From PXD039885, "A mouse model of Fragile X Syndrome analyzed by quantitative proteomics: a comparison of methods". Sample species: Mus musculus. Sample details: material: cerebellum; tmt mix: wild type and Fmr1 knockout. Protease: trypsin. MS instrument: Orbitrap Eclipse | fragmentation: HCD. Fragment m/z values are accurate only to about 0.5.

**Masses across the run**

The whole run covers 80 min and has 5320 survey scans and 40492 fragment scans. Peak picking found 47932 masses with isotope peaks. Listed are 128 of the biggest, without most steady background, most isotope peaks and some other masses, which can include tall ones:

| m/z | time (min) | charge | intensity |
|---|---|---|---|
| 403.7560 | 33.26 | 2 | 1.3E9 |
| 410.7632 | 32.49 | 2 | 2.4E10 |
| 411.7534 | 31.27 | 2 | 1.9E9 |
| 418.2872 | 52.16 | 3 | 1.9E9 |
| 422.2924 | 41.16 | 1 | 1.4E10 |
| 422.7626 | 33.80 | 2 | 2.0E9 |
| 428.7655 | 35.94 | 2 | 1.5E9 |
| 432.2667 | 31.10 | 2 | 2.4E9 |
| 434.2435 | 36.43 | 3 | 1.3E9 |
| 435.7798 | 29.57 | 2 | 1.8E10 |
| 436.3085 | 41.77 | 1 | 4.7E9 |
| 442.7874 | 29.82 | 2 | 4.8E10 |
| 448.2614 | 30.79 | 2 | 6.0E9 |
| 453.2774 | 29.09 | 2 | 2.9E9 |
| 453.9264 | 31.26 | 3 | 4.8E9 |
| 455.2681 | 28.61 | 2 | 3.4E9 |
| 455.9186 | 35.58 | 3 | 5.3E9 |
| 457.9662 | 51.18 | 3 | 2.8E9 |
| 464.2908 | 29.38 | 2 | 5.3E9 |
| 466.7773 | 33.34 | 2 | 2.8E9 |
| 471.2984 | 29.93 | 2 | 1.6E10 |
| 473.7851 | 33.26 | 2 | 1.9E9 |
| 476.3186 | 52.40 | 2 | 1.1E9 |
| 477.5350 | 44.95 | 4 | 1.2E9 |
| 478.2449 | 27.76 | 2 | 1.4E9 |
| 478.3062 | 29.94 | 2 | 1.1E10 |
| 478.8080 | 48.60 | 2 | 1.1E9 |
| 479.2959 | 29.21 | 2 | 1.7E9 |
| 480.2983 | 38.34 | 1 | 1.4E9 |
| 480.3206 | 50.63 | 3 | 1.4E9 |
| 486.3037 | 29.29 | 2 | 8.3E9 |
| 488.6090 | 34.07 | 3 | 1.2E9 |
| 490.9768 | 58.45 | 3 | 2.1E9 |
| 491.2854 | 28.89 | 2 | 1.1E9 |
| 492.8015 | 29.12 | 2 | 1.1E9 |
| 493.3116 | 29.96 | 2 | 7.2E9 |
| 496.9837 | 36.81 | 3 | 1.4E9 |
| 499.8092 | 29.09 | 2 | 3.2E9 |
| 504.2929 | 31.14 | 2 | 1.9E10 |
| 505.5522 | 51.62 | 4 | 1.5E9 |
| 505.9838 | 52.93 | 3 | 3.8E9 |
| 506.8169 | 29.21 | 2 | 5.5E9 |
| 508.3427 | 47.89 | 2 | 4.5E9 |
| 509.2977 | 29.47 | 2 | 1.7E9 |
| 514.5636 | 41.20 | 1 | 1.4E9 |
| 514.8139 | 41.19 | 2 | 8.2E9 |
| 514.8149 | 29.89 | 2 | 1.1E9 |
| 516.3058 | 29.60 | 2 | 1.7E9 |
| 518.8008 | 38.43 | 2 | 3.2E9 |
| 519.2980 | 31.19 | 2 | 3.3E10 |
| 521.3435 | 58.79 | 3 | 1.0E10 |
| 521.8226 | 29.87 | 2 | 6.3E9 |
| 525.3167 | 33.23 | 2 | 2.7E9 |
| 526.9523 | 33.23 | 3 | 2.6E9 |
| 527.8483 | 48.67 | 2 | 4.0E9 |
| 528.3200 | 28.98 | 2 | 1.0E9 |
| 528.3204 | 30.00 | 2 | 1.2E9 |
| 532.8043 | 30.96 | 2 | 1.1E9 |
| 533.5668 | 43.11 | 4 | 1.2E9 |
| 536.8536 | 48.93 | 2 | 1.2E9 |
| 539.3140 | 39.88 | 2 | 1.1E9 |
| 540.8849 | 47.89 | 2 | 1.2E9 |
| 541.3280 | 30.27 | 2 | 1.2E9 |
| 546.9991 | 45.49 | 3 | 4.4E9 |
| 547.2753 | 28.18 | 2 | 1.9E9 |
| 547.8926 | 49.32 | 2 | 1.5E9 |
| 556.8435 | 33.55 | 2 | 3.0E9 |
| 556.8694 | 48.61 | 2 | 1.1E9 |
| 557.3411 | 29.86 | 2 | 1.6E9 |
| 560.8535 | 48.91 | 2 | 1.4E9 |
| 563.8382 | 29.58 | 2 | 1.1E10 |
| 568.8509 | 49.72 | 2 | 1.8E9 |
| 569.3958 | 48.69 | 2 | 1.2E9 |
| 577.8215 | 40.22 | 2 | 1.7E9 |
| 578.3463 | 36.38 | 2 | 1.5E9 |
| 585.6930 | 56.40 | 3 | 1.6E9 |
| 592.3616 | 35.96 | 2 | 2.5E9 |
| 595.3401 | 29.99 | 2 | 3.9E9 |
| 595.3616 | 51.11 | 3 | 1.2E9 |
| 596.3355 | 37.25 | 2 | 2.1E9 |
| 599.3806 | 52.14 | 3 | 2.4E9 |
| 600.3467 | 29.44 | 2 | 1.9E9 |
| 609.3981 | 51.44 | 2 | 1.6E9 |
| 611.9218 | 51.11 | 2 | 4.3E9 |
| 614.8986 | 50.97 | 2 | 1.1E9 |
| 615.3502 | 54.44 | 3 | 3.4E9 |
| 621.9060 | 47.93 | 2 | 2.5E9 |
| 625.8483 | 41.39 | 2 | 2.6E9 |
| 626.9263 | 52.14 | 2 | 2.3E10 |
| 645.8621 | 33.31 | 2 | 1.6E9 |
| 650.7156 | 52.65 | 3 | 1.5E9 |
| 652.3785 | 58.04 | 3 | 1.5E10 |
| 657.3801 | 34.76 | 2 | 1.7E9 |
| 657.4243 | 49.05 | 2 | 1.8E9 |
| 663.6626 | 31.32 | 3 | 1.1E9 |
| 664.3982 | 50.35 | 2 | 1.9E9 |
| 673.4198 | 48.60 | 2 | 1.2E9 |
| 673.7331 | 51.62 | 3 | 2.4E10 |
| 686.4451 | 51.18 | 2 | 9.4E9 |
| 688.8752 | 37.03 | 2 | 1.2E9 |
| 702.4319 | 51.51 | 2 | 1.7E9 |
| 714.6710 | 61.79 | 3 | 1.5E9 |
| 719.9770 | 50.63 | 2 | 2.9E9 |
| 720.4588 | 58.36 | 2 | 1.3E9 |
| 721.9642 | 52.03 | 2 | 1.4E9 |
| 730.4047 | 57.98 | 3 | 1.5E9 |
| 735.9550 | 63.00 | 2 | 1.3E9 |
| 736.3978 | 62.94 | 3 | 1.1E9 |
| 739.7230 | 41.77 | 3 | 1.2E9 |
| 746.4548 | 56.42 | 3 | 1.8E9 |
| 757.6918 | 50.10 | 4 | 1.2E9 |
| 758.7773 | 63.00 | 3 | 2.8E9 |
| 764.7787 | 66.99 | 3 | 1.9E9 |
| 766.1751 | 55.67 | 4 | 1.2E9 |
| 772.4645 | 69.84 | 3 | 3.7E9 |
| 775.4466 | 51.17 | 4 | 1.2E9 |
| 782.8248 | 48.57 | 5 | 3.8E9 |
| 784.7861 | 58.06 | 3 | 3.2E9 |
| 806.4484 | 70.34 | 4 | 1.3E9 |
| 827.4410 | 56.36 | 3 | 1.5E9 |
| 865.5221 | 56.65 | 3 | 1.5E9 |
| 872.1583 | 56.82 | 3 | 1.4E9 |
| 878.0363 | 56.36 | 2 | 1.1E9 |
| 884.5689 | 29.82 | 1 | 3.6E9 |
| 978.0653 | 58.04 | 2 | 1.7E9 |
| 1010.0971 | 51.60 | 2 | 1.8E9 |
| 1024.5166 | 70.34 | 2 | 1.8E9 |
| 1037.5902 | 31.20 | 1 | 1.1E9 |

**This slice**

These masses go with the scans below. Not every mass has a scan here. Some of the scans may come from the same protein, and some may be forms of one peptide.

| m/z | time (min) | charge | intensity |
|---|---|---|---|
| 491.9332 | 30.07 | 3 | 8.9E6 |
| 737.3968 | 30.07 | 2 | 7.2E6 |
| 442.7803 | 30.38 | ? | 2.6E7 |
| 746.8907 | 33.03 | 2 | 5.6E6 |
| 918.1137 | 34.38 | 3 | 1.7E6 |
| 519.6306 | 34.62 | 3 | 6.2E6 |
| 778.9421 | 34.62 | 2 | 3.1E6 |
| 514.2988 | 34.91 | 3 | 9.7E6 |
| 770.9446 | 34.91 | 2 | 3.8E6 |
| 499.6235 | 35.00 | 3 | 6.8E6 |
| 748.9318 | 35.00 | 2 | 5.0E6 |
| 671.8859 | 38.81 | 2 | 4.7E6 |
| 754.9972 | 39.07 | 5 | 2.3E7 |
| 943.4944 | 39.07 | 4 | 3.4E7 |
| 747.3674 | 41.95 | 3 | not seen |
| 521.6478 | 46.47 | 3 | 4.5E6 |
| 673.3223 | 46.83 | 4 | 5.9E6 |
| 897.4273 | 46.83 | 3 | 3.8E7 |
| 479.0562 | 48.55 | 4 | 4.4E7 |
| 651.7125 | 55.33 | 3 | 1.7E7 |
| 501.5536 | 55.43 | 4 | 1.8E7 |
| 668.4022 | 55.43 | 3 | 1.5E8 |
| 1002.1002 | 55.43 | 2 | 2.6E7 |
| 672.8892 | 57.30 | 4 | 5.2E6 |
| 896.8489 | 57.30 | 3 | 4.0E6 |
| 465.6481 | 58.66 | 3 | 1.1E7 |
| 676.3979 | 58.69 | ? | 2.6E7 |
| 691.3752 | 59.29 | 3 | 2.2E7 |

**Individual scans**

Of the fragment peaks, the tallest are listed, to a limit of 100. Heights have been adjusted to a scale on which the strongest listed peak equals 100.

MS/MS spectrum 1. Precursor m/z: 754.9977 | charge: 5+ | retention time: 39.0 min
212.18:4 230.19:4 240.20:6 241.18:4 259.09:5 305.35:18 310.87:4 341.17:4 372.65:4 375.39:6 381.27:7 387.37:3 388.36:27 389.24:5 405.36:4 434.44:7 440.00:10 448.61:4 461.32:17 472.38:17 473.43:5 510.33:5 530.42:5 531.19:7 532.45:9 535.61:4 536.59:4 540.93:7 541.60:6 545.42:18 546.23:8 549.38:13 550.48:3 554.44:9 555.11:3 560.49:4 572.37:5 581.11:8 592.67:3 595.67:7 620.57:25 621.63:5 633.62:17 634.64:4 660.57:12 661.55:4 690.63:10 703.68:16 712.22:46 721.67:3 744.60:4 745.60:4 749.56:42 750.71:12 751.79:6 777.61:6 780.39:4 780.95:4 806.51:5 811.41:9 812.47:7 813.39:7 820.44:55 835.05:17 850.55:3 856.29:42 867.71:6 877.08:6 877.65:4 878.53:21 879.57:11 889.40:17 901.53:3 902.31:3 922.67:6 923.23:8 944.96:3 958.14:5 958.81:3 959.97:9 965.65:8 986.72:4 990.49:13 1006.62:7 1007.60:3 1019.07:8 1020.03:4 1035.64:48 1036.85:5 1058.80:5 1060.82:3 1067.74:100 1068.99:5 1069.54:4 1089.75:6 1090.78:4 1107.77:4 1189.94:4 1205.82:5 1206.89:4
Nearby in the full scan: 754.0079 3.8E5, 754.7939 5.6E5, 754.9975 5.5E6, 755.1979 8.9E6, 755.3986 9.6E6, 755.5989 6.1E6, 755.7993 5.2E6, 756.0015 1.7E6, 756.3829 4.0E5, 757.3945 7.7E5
Fragment annotation: 375.39 y3, 434.44 b1, 440.00 b5^2, 472.38 y4, 473.43 y4 M+1, 549.38 b2, 550.48 b2 M+1, 554.44 y5-NH3 or b7^2, 620.57 b3, 621.63 b3 M+1, 703.68 y10^2, 749.56 b4, 750.71 b4 M+1, 820.44 b9^2, 856.29 y18^3, 877.08 y13^2, 878.53 b5, 879.57 b5 M+1, 986.72 y6-NH3, 990.49 y15^2, 1006.62 b6, 1007.60 b6 M+1, 1060.82 y7
Candidate peptides:
- [TMTpro]-EDAEEQTVK[TMTpro]PGPEEAM[Oxidation]SEEGK[TMTpro]VPLSR - 0.99
From: Microtubule-associated protein 1A (Map1a, Q9QYR6)

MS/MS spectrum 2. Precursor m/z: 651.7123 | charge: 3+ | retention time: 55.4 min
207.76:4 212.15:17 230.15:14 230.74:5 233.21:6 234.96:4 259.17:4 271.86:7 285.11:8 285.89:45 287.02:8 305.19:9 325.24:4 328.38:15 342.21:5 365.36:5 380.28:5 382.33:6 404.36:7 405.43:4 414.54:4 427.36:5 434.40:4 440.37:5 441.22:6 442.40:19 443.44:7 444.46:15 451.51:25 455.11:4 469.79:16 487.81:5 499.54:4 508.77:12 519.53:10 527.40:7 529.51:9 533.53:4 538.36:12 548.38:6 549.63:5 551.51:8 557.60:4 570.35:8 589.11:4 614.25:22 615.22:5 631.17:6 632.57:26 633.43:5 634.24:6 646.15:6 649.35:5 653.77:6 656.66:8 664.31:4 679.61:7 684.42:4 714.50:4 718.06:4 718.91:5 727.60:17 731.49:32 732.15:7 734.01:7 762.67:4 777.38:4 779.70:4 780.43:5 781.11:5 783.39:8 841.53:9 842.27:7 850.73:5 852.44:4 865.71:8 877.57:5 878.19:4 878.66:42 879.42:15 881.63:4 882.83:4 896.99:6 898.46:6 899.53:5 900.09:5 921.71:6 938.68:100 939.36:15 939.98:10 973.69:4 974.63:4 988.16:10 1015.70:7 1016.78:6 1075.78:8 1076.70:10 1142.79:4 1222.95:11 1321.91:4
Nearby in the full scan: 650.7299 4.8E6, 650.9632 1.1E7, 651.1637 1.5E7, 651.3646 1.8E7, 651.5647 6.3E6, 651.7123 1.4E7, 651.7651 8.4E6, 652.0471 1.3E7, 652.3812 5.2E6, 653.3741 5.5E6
Fragment annotation: 404.36 b1, 444.46 y4, 469.79 y9^2, 508.77 b6^2, 519.53 b2, 529.51 y10-H2O^2, 538.36 y10^2, 614.25 b8^2 or y6, 632.57 b3, 633.43 b3 M+1, 718.06 y13^2, 727.60 y7, 731.49 b4, 841.53 y8, 878.66 b5, 938.68 y9, 1015.70 b6, 1075.78 y10, 1222.95 y11
Candidate peptides:
- [TMTpro]-VDLVFHPNIGLPATR - 0.99
From: Alpha-2-macroglobulin-P (A2m, Q6GQT1)

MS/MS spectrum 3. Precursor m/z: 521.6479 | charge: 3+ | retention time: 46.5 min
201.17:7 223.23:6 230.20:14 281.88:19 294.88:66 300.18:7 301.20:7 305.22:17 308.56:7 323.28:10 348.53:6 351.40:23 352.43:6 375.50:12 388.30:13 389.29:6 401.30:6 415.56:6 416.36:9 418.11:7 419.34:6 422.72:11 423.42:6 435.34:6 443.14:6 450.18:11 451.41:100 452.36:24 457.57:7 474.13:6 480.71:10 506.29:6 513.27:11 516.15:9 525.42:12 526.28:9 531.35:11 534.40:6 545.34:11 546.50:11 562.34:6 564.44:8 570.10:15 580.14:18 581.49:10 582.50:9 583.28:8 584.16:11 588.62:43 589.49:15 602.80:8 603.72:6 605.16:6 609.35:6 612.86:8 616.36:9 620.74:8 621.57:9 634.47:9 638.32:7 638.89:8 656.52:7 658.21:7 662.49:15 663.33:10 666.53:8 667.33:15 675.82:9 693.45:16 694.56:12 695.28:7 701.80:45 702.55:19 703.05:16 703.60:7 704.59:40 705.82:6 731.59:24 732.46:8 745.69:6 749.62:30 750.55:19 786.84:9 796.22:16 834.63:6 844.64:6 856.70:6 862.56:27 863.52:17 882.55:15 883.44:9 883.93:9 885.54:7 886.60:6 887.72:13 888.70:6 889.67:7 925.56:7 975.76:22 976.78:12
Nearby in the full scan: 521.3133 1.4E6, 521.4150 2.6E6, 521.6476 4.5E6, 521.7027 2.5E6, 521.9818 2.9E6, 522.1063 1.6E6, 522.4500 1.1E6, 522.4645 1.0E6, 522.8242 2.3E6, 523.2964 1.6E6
Fragment annotation: 294.88 y2^2, 375.50 b4^2, 451.41 y1, 452.36 y1 M+1, 588.62 y2, 589.49 y2 M+1, 634.47 a3, 662.49 b3, 701.80 y3, 749.62 b4, 862.56 b5, 863.52 b5 M+1, 975.76 b6, 976.78 b6 M+1
Candidate peptides:
- [TMTpro]-NGWSLLHK[TMTpro] - 0.95
From: Rabankyrin-5 (Ankfy1, Q810B6)

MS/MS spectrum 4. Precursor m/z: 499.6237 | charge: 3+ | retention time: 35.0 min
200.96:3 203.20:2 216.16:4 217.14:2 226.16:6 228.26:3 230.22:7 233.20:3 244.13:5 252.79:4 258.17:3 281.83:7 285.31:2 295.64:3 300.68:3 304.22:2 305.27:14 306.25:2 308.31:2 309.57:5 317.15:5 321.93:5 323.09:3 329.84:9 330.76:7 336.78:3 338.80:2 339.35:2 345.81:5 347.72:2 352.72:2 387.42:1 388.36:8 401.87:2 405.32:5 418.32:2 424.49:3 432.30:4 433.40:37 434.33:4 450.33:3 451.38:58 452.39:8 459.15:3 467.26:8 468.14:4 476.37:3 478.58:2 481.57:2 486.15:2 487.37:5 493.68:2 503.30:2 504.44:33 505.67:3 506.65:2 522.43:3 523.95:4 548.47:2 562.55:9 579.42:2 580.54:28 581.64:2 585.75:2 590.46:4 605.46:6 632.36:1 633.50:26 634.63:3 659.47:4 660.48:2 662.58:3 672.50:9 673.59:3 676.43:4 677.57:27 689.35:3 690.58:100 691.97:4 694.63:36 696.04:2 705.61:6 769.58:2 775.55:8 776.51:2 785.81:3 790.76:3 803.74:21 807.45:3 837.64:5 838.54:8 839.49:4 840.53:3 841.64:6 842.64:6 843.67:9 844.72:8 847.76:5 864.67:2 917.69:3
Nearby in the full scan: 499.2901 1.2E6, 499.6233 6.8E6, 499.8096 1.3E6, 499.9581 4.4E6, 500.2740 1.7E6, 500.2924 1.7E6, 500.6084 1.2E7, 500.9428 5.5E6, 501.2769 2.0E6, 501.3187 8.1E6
Fragment annotation: 451.38 y1, 452.39 y1 M+1, 504.44 b2, 562.55 y2-H2O, 580.54 y2, 581.64 y2 M+1, 605.46 a3, 633.50 b3, 634.63 b3 M+1, 672.50 b4-H2O, 673.59 b4-H2O M+1, 677.57 y3-NH3, 690.58 b4, 694.63 y3, 803.74 b5, 864.67 y5, 917.69 b6
Candidate peptides:
- [TMTpro]-QAEGLNEK[TMTpro] - 0.99
From: ATP-dependent DNA helicase Q1 (Recql, Q9Z129)

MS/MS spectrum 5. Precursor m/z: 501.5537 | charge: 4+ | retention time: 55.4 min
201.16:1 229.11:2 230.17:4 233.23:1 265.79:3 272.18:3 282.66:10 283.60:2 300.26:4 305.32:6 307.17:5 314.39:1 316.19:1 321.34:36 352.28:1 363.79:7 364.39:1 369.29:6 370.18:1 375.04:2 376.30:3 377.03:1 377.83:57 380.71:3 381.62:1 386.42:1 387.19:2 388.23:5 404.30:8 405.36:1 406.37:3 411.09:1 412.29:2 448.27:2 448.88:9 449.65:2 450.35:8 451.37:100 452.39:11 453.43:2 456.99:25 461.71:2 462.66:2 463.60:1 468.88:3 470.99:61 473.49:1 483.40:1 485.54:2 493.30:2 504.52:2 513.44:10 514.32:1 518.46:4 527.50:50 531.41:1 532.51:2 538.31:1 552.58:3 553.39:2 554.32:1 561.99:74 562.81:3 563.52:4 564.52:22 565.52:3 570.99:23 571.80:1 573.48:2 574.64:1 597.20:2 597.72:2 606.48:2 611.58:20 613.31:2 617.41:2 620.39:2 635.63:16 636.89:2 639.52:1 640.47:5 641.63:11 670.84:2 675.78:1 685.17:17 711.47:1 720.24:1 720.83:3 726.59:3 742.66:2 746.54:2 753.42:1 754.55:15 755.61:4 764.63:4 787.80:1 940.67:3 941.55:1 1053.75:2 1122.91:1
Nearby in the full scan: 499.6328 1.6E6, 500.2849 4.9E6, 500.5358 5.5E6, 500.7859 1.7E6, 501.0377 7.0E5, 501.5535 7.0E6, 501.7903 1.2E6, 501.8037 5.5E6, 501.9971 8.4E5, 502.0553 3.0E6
Fragment annotation: 282.66 y2^2, 321.34 b3^2, 376.30 b1, 377.83 b4^2, 451.37 y1, 452.39 y1 M+1, 470.99 b5^2, 513.44 b2, 514.32 b2 M+1, 527.50 b6^2, 532.51 y7^2, 561.99 b7-H2O^2, 564.52 y2, 565.52 y2 M+1, 570.99 b7^2, 611.58 b8-H2O^2, 635.63 y3, 641.63 b3, 685.17 b9^2, 726.59 a4, 754.55 b4, 755.61 b4 M+1, 764.63 y4, 940.67 b5, 941.55 b5 M+1
Candidate peptides:
- [TMTpro]-AHQLWLSVEALK[TMTpro] - 0.99
From: MICOS complex subunit Mic60 (Immt, Q8CAQ8)

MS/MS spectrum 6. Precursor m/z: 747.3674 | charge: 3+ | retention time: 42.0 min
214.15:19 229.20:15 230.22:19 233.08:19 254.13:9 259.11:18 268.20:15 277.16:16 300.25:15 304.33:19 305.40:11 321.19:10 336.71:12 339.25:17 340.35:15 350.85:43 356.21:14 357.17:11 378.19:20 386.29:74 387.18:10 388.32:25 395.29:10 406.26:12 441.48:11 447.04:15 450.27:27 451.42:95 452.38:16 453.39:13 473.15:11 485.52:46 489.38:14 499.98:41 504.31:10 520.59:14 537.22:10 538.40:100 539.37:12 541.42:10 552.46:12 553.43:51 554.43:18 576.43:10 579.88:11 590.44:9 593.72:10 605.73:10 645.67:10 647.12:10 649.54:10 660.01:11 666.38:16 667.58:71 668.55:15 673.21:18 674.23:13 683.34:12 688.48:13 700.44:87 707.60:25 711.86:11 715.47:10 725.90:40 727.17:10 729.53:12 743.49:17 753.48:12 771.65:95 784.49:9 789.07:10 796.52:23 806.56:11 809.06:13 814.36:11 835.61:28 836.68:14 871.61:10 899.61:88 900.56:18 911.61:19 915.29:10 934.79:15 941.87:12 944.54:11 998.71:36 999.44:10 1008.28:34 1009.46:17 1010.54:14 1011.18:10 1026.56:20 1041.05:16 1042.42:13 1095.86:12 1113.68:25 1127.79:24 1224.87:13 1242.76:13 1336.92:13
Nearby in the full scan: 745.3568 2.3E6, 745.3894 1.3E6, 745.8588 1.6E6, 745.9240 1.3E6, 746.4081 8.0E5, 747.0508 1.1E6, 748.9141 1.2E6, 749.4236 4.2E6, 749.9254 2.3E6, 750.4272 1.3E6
Fragment annotation: 350.85 b3^2, 386.29 b4^2, 451.42 y1, 452.38 y1 M+1, 499.98 b6^2, 538.40 y2, 539.37 y2 M+1, 553.43 b2, 554.43 b2 M+1, 649.54 y3-H2O, 667.58 y3, 668.55 y3 M+1, 700.44 b3, 753.48 b4-H2O, 796.52 y4, 871.61 a5, 899.61 b5, 900.56 b5 M+1, 911.61 y5, 998.71 b6, 1026.56 y6, 1113.68 y7, 1127.79 b7, 1242.76 y8
Candidate peptides:
- [TMTpro]-TM[Oxidation]FAQVESDDEESK[TMTpro] - 0.99
From: WD repeat-containing protein 70 (Wdr70, Q3TWF6)

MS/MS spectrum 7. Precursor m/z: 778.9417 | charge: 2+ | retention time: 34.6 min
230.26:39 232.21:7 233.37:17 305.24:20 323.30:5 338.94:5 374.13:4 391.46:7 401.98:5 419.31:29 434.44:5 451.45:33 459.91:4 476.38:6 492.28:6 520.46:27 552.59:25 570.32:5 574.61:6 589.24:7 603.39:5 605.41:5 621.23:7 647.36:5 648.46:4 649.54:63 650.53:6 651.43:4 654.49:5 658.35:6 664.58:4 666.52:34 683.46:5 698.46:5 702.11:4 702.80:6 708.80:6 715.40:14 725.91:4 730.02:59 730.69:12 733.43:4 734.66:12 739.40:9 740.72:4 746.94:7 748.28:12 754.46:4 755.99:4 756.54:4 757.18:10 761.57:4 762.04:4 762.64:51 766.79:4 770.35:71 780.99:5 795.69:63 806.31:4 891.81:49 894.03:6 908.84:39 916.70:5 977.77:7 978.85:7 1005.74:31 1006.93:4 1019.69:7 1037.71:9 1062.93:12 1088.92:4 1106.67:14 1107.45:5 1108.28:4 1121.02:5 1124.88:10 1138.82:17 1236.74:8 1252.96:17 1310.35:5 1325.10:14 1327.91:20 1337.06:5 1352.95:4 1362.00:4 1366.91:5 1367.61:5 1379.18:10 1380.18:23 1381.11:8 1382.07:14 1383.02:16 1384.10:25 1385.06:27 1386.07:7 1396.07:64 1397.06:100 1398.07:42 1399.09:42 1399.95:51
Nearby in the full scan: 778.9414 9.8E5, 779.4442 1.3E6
Fragment annotation: 391.46 a1, 419.31 b1, 434.44 y1-NH3, 451.45 y1, 520.46 b2, 552.59 y2, 649.54 b3, 650.53 b3 M+1, 666.52 y3, 734.66 a4, 762.64 b4, 770.35 parent-H2O^2, 795.69 y4, 891.81 b5, 908.84 y5, 1005.74 b6, 1006.93 b6 M+1, 1019.69 y6-H2O, 1037.71 y6, 1106.67 b7, 1138.82 y7
Candidate peptides:
- [TMTpro]-NTEIENTK[TMTpro] - 0.99
From: Tax1-binding protein 1 homolog (Tax1bp1, Q3UKC1)

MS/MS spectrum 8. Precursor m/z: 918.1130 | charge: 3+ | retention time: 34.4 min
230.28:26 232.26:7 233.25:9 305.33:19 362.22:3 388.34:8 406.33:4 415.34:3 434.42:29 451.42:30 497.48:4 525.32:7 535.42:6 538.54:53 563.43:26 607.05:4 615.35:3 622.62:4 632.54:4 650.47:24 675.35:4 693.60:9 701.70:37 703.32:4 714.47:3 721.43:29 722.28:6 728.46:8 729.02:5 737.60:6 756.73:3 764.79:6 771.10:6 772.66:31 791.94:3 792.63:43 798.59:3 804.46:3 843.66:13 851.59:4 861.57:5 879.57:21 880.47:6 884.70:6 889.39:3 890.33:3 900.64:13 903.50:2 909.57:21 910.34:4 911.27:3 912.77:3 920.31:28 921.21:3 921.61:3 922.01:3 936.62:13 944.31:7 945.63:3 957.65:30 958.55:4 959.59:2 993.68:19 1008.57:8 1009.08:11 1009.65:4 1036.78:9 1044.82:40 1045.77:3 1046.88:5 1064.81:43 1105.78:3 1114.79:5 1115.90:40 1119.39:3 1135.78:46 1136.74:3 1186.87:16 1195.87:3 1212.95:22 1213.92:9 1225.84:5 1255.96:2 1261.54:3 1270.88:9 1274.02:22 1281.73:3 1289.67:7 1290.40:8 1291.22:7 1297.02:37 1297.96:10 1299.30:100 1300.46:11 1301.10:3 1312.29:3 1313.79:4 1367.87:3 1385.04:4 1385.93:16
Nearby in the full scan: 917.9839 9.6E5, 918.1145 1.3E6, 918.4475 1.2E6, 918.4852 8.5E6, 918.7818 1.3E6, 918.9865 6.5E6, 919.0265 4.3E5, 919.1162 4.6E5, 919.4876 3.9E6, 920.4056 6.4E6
Fragment annotation: 362.22 b1, 525.32 b2, 607.05 y10^2, 675.35 y5, 728.46 y12^2, 771.10 b11^2, 792.63 y13^2, 890.33 y7, 1008.57 y17^2, 1115.90 y9, 1289.67 b20^2
Candidate peptides:
- [TMTpro]-GYPDETNSESRPPQQSC[Carbamidomethyl]VLQR - 0.95
From: Nuclear speckle splicing regulatory protein 1 (Nsrp1, Q5NCR9)

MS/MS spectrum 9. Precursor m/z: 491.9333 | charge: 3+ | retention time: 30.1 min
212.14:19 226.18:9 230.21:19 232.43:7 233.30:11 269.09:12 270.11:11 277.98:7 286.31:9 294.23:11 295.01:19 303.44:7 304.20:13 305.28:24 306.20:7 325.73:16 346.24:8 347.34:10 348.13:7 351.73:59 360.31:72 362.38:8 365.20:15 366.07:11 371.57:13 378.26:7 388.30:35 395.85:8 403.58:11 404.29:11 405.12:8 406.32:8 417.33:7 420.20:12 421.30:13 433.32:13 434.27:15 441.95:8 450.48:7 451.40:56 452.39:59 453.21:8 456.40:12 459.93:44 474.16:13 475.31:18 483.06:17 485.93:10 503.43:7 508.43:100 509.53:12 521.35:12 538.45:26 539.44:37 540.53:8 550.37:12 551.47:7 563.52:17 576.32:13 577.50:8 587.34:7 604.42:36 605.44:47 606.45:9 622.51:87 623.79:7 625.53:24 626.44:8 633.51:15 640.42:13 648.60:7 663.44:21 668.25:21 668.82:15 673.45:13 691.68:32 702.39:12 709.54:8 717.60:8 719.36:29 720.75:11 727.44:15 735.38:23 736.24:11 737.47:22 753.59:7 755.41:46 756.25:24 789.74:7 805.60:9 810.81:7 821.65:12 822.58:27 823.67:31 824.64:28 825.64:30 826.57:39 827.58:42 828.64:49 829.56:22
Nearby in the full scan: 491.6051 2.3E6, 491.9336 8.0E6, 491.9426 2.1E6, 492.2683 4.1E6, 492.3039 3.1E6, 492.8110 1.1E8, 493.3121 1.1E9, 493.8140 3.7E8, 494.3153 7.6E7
Fragment annotation: 360.31 y4^2, 378.26 b4^2, 451.40 y1, 452.39 b1, 453.21 b1 M+1, 508.43 y2, 509.53 y2 M+1, 521.35 b2-H2O, 539.44 b2, 540.53 b2 M+1, 604.42 y3-H2O, 622.51 y3, 640.42 a3, 719.36 y4, 755.41 b4, 756.25 b4 M+1
Candidate peptides:
- [TMTpro]-M[Oxidation]SESPNGK[TMTpro] - 0.99
From: Lipid droplet-associated hydrolase (Ldah, Q8BVA5)

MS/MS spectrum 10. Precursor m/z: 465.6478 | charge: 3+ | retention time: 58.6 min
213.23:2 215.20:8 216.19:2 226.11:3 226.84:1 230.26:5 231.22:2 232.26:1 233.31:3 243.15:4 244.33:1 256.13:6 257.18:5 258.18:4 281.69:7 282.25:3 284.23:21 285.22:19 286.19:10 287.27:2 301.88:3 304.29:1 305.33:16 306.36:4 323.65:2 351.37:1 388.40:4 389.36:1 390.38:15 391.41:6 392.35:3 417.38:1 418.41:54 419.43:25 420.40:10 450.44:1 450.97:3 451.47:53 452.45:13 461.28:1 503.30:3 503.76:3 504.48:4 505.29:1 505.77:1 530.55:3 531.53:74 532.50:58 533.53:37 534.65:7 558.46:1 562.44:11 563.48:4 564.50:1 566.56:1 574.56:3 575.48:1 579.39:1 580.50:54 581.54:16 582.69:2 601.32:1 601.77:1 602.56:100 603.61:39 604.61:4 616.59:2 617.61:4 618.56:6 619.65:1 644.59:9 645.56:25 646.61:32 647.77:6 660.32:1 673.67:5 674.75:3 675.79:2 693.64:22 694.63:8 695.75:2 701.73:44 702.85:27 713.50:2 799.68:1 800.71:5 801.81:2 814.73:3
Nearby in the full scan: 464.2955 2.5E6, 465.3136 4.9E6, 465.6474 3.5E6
Fragment annotation: 390.38 a1, 418.41 b1, 451.47 y1, 452.45 y1 M+1, 531.53 b2, 562.44 y2-H2O, 574.56 a3, 580.50 y2, 581.54 y2 M+1, 602.56 b3, 603.61 b3 M+1, 693.64 y3, 694.63 y3 M+1, 701.73 b4, 814.73 b5
Candidate peptides:
- [TMTpro]-LIAVLEK[TMTpro] via the M+1 peak - 0.50
- [TMTpro]-LLAVLEK[TMTpro] via the M+1 peak - 0.50
These differ only by I and L, which have the same mass.
From: Tax1-binding protein 1 homolog (Tax1bp1, Q3UKC1) (or a close relative)

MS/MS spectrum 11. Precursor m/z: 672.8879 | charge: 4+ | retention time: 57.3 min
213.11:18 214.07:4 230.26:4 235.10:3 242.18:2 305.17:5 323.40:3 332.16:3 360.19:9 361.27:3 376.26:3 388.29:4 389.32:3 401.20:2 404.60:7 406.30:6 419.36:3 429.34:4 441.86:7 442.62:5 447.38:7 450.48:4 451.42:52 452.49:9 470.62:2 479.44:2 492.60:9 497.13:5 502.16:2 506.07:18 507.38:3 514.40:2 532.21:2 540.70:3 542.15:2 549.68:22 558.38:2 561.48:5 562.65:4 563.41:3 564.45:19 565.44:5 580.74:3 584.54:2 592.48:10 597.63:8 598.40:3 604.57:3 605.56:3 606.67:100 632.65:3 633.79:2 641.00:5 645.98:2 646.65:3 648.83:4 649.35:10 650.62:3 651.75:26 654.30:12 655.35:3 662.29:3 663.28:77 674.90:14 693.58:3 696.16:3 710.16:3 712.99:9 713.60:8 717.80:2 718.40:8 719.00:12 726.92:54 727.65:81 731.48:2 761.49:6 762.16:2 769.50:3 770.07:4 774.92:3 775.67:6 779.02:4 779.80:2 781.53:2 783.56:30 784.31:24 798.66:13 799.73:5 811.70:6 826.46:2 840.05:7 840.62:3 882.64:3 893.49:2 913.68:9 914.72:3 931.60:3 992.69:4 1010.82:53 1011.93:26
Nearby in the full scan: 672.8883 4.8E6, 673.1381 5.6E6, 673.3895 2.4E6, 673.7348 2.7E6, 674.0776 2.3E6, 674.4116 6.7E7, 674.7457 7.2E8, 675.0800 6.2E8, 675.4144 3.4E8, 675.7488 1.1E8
Fragment annotation: 451.42 y1, 452.49 y1 M+1, 492.60 b7^2, 506.07 y6^2, 549.68 b8^2, 561.48 b3, 564.45 y2, 565.44 y2 M+1, 606.67 b9^2, 651.75 y3, 654.30 b10-H2O^2, 663.28 b10^2, 726.92 b11^2, 783.56 b12^2 or a5, 798.66 y4, 799.73 y4 M+1, 811.70 b5, 882.64 b6, 913.68 y5, 914.72 y5 M+1, 1010.82 y6, 1011.93 y6 M+1
Candidate peptides:
- [TMTpro]-ANALHATNNLQIIPDFSLK[TMTpro] - 0.99
From: Rabankyrin-5 (Ankfy1, Q810B6)

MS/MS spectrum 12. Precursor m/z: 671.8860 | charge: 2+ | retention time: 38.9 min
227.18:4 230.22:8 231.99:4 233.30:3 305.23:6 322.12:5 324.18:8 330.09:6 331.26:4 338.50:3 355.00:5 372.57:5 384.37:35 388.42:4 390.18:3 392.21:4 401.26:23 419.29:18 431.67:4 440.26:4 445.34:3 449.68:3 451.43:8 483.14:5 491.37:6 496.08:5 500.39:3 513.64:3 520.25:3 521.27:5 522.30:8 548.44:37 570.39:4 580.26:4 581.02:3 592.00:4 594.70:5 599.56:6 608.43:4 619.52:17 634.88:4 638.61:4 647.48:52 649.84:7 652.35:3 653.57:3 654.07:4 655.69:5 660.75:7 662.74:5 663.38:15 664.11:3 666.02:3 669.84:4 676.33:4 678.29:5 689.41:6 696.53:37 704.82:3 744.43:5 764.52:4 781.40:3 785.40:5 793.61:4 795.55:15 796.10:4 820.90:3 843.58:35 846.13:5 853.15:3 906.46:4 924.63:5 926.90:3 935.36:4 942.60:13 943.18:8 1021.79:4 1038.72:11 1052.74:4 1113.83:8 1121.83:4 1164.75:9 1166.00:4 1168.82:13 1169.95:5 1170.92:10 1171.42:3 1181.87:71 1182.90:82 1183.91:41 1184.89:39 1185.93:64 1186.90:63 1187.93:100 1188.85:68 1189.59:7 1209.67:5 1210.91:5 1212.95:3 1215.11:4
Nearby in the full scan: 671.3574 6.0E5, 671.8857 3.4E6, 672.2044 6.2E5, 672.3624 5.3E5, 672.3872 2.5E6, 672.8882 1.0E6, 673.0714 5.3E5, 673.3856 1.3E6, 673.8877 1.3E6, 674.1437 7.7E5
Fragment annotation: 401.26 y3, 419.29 b1, 500.39 y4, 548.44 b2, 619.52 a3, 647.48 b3, 696.53 y6, 744.43 b4, 795.55 y7, 843.58 b5, 942.60 b6, 1168.82 b8, 1169.95 b8 M+1
Candidate peptides:
- [TMTpro]-NEVPVVPER - 0.99
From: Alpha-2-macroglobulin-P (A2m, Q6GQT1)

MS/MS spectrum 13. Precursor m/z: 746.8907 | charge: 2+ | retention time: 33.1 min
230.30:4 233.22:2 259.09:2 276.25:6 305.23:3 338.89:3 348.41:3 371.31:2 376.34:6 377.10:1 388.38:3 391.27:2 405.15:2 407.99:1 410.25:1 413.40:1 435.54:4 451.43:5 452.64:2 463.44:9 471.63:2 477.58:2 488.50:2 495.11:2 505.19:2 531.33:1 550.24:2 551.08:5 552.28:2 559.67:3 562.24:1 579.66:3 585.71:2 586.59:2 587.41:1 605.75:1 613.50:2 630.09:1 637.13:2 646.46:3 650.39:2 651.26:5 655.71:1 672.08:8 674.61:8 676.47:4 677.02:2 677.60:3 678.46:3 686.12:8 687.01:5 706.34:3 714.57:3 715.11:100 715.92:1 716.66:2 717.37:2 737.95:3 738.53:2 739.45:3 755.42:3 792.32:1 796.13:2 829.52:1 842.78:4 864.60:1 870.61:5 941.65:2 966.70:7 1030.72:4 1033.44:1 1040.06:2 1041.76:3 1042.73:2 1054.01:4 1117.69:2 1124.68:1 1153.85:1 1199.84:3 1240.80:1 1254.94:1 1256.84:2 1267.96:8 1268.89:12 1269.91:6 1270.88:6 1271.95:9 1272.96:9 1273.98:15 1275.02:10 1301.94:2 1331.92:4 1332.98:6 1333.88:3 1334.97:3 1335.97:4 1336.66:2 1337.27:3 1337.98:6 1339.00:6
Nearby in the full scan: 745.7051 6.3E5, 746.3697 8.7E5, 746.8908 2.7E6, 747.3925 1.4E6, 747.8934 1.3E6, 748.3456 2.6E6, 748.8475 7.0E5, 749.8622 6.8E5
Fragment annotation: 276.25 y2, 348.41 a1, 376.34 b1, 463.44 b2, 646.46 a4, 674.61 b4, 737.95 parent-H2O^2, 870.61 b6, 1030.72 y9, 1199.84 b9-H2O
Candidate peptides:
- [TMTpro]-ASPNPVAM[Oxidation]ETR - 0.90
From: Histone deacetylase complex subunit SAP130 (Sap130, Q8BIH0)

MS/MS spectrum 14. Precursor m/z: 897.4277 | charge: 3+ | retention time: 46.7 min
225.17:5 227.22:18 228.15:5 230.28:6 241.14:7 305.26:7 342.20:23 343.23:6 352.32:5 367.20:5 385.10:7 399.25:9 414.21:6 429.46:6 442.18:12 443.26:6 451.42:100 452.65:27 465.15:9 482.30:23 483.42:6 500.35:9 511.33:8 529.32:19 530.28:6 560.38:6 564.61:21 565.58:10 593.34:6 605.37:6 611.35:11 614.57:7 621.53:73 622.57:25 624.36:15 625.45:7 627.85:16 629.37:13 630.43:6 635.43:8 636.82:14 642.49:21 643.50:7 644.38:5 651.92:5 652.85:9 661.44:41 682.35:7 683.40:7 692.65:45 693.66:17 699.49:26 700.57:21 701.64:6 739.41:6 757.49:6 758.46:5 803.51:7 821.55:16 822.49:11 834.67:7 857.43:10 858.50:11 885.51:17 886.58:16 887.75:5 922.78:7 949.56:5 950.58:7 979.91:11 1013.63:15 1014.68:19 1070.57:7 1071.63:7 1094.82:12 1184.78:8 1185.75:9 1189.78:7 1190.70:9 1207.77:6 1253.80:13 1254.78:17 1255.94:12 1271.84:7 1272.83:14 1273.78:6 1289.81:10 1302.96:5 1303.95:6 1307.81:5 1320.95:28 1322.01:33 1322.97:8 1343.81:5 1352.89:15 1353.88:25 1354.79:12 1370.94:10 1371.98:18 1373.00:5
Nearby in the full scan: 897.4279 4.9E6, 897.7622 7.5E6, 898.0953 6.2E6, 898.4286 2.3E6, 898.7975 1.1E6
Fragment annotation: 305.26 b2, 414.21 a3, 442.18 b3, 451.42 y1, 511.33 b4-H2O, 529.32 b4, 530.28 b4 M+1, 564.61 y2, 565.58 y2 M+1, 621.53 y3, 622.57 y3 M+1, 624.36 b5-H2O, 625.45 b5-H2O M+1, 642.49 b5, 643.50 b5 M+1, 692.65 y4, 693.66 y4 M+1, 699.49 b6, 821.55 y5, 885.51 b7, 922.78 y6, 979.91 y7, 1013.63 b8, 1070.57 b9, 1094.82 y8, 1271.84 b11, 1320.95 y10
Candidate peptides:
- [Acetyl]-M[Oxidation]DHSLGWQGNSVPEDGTEAGIK[TMTpro] - 0.99
From: Septin-4 (Septin4, P28661)

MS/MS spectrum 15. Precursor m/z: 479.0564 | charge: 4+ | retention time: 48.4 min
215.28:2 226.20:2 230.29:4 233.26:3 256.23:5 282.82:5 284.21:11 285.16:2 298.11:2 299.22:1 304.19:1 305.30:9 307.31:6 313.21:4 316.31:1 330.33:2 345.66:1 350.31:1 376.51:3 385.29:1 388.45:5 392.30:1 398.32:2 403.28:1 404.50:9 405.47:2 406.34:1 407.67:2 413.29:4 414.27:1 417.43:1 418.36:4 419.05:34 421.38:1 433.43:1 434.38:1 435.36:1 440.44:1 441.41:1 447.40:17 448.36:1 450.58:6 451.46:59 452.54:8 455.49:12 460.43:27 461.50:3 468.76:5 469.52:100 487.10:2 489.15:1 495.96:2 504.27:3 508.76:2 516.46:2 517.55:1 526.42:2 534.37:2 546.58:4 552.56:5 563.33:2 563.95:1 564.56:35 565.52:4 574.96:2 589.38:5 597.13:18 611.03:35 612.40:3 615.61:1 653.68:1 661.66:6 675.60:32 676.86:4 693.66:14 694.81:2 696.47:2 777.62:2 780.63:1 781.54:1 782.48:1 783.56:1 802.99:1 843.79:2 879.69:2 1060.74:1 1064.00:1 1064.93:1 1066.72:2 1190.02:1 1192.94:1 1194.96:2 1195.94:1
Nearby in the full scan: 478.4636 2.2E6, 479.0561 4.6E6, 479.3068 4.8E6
Fragment annotation: 282.82 y2^2, 376.51 a1, 404.50 b1, 405.47 b1 M+1, 419.05 b2^2, 451.46 y1, 452.54 y1 M+1, 460.43 b3-H2O^2, 469.52 b3^2, 546.58 y2-H2O, 564.56 y2, 565.52 y2 M+1, 611.03 b5^2, 675.60 b6^2, 693.66 y3, 694.81 y3 M+1, 879.69 y4
Candidate peptides:
- [TMTpro]-VK[TMTpro]TPWELK[TMTpro] - 0.99
From: ATP synthase F(0) complex subunit 8 (Mtatp8, P03930)

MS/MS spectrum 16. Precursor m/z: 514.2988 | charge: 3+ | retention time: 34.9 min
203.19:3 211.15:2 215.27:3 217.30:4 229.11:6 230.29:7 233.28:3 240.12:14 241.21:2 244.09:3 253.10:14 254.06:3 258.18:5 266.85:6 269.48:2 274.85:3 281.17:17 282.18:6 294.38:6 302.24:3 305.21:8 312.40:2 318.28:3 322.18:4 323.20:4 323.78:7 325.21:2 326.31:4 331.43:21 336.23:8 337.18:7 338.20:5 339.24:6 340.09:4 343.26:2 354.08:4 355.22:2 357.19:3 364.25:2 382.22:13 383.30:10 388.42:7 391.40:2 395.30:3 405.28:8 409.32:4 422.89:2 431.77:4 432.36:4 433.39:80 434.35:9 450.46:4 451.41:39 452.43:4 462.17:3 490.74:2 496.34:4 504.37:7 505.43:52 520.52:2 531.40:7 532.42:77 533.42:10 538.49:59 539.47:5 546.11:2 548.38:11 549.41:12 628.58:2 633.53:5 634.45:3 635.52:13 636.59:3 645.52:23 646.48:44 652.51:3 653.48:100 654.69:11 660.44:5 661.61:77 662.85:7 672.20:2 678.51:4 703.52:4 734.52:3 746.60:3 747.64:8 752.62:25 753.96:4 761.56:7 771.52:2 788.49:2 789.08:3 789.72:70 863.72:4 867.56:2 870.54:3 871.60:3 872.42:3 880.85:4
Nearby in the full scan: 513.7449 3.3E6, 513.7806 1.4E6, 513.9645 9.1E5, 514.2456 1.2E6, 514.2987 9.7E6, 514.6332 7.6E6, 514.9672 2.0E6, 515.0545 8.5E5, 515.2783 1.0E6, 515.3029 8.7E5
Fragment annotation: 331.43 b3^2, 433.39 b1, 451.41 y1, 452.43 y1 M+1, 505.43 y6^2, 532.42 b2, 533.42 b2 M+1, 538.49 y2, 539.47 y2 M+1, 633.53 a3, 635.52 y3-H2O, 636.59 y3-H2O M+1, 653.48 y3, 661.61 b3, 752.62 y4
Candidate peptides:
- [TMTpro]-QVEQVDSK[TMTpro] - 0.99
From: ATP-dependent DNA helicase Q1 (Recql, Q9Z129)

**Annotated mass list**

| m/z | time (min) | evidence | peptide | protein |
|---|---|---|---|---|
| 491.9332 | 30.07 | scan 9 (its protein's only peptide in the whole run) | [TMTpro]-M[Oxidation]SESPNGK[TMTpro] | Ldah (rests on one peptide) |
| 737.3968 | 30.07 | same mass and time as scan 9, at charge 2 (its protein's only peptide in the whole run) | [TMTpro]-M[Oxidation]SESPNGK[TMTpro] | Ldah (rests on one peptide) |
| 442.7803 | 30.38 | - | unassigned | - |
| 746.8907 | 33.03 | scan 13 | [TMTpro]-ASPNPVAM[Oxidation]ETR | Sap130 |
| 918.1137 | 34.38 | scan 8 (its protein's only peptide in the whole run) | [TMTpro]-GYPDETNSESRPPQQSC[Carbamidomethyl]VLQR | Nsrp1 (rests on one peptide) |
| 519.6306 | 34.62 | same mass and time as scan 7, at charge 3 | [TMTpro]-NTEIENTK[TMTpro] | Tax1bp1 |
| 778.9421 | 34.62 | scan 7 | [TMTpro]-NTEIENTK[TMTpro] | Tax1bp1 |
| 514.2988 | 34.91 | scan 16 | [TMTpro]-QVEQVDSK[TMTpro] | Recql |
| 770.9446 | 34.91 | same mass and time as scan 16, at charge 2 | [TMTpro]-QVEQVDSK[TMTpro] | Recql |
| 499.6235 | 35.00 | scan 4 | [TMTpro]-QAEGLNEK[TMTpro] | Recql |
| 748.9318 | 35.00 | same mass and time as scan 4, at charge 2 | [TMTpro]-QAEGLNEK[TMTpro] | Recql |
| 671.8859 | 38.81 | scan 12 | [TMTpro]-NEVPVVPER | A2m |
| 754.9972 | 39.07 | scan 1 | [TMTpro]-EDAEEQTVK[TMTpro]PGPEEAM[Oxidation]SEEGK[TMTpro]VPLSR | Map1a |
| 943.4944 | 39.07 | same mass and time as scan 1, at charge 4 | [TMTpro]-EDAEEQTVK[TMTpro]PGPEEAM[Oxidation]SEEGK[TMTpro]VPLSR | Map1a |
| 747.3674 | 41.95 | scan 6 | [TMTpro]-TM[Oxidation]FAQVESDDEESK[TMTpro] | Wdr70 |
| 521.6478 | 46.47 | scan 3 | [TMTpro]-NGWSLLHK[TMTpro] | Ankfy1 |
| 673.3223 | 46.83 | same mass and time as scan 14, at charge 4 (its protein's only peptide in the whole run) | [Acetyl]-M[Oxidation]DHSLGWQGNSVPEDGTEAGIK[TMTpro] | Septin4 (rests on one peptide) |
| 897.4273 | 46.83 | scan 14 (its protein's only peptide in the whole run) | [Acetyl]-M[Oxidation]DHSLGWQGNSVPEDGTEAGIK[TMTpro] | Septin4 (rests on one peptide) |
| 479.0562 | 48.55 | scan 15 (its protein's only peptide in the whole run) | [TMTpro]-VK[TMTpro]TPWELK[TMTpro] | Mtatp8 (rests on one peptide) |
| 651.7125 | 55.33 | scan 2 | [TMTpro]-VDLVFHPNIGLPATR | A2m |
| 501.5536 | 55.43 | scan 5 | [TMTpro]-AHQLWLSVEALK[TMTpro] | Immt |
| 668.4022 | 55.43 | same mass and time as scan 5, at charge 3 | [TMTpro]-AHQLWLSVEALK[TMTpro] | Immt |
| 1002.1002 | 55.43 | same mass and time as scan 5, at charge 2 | [TMTpro]-AHQLWLSVEALK[TMTpro] | Immt |
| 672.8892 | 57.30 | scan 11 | [TMTpro]-ANALHATNNLQIIPDFSLK[TMTpro] | Ankfy1 |
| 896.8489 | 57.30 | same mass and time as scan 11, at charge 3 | [TMTpro]-ANALHATNNLQIIPDFSLK[TMTpro] | Ankfy1 |
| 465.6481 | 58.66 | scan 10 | [TMTpro]-LIAVLEK[TMTpro] via the M+1 peak (I or L uncertain) | Tax1bp1 (or a close relative) |
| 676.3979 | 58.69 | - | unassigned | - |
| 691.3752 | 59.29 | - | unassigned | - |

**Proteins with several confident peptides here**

- Scans 2 and 12: 2 peptides of Alpha-2-macroglobulin-P (A2m, Q6GQT1). These scans cover residues 574-588 and 885-893 of its 1474 residues.
- Scans 3 and 11: 2 peptides of Rabankyrin-5 (Ankfy1, Q810B6). These scans cover residues 288-295 and 567-585 of its 1169 residues.
- Scans 4 and 16: 2 peptides of ATP-dependent DNA helicase Q1 (Recql, Q9Z129). These scans cover residues 502-509 and 607-614 of its 648 residues.
- Scans 7 and 10: 2 peptides of Tax1-binding protein 1 homolog (Tax1bp1, Q3UKC1). These scans cover residues 167-173 and 289-296 of its 814 residues. 1 of the peptides could also come from a close relative.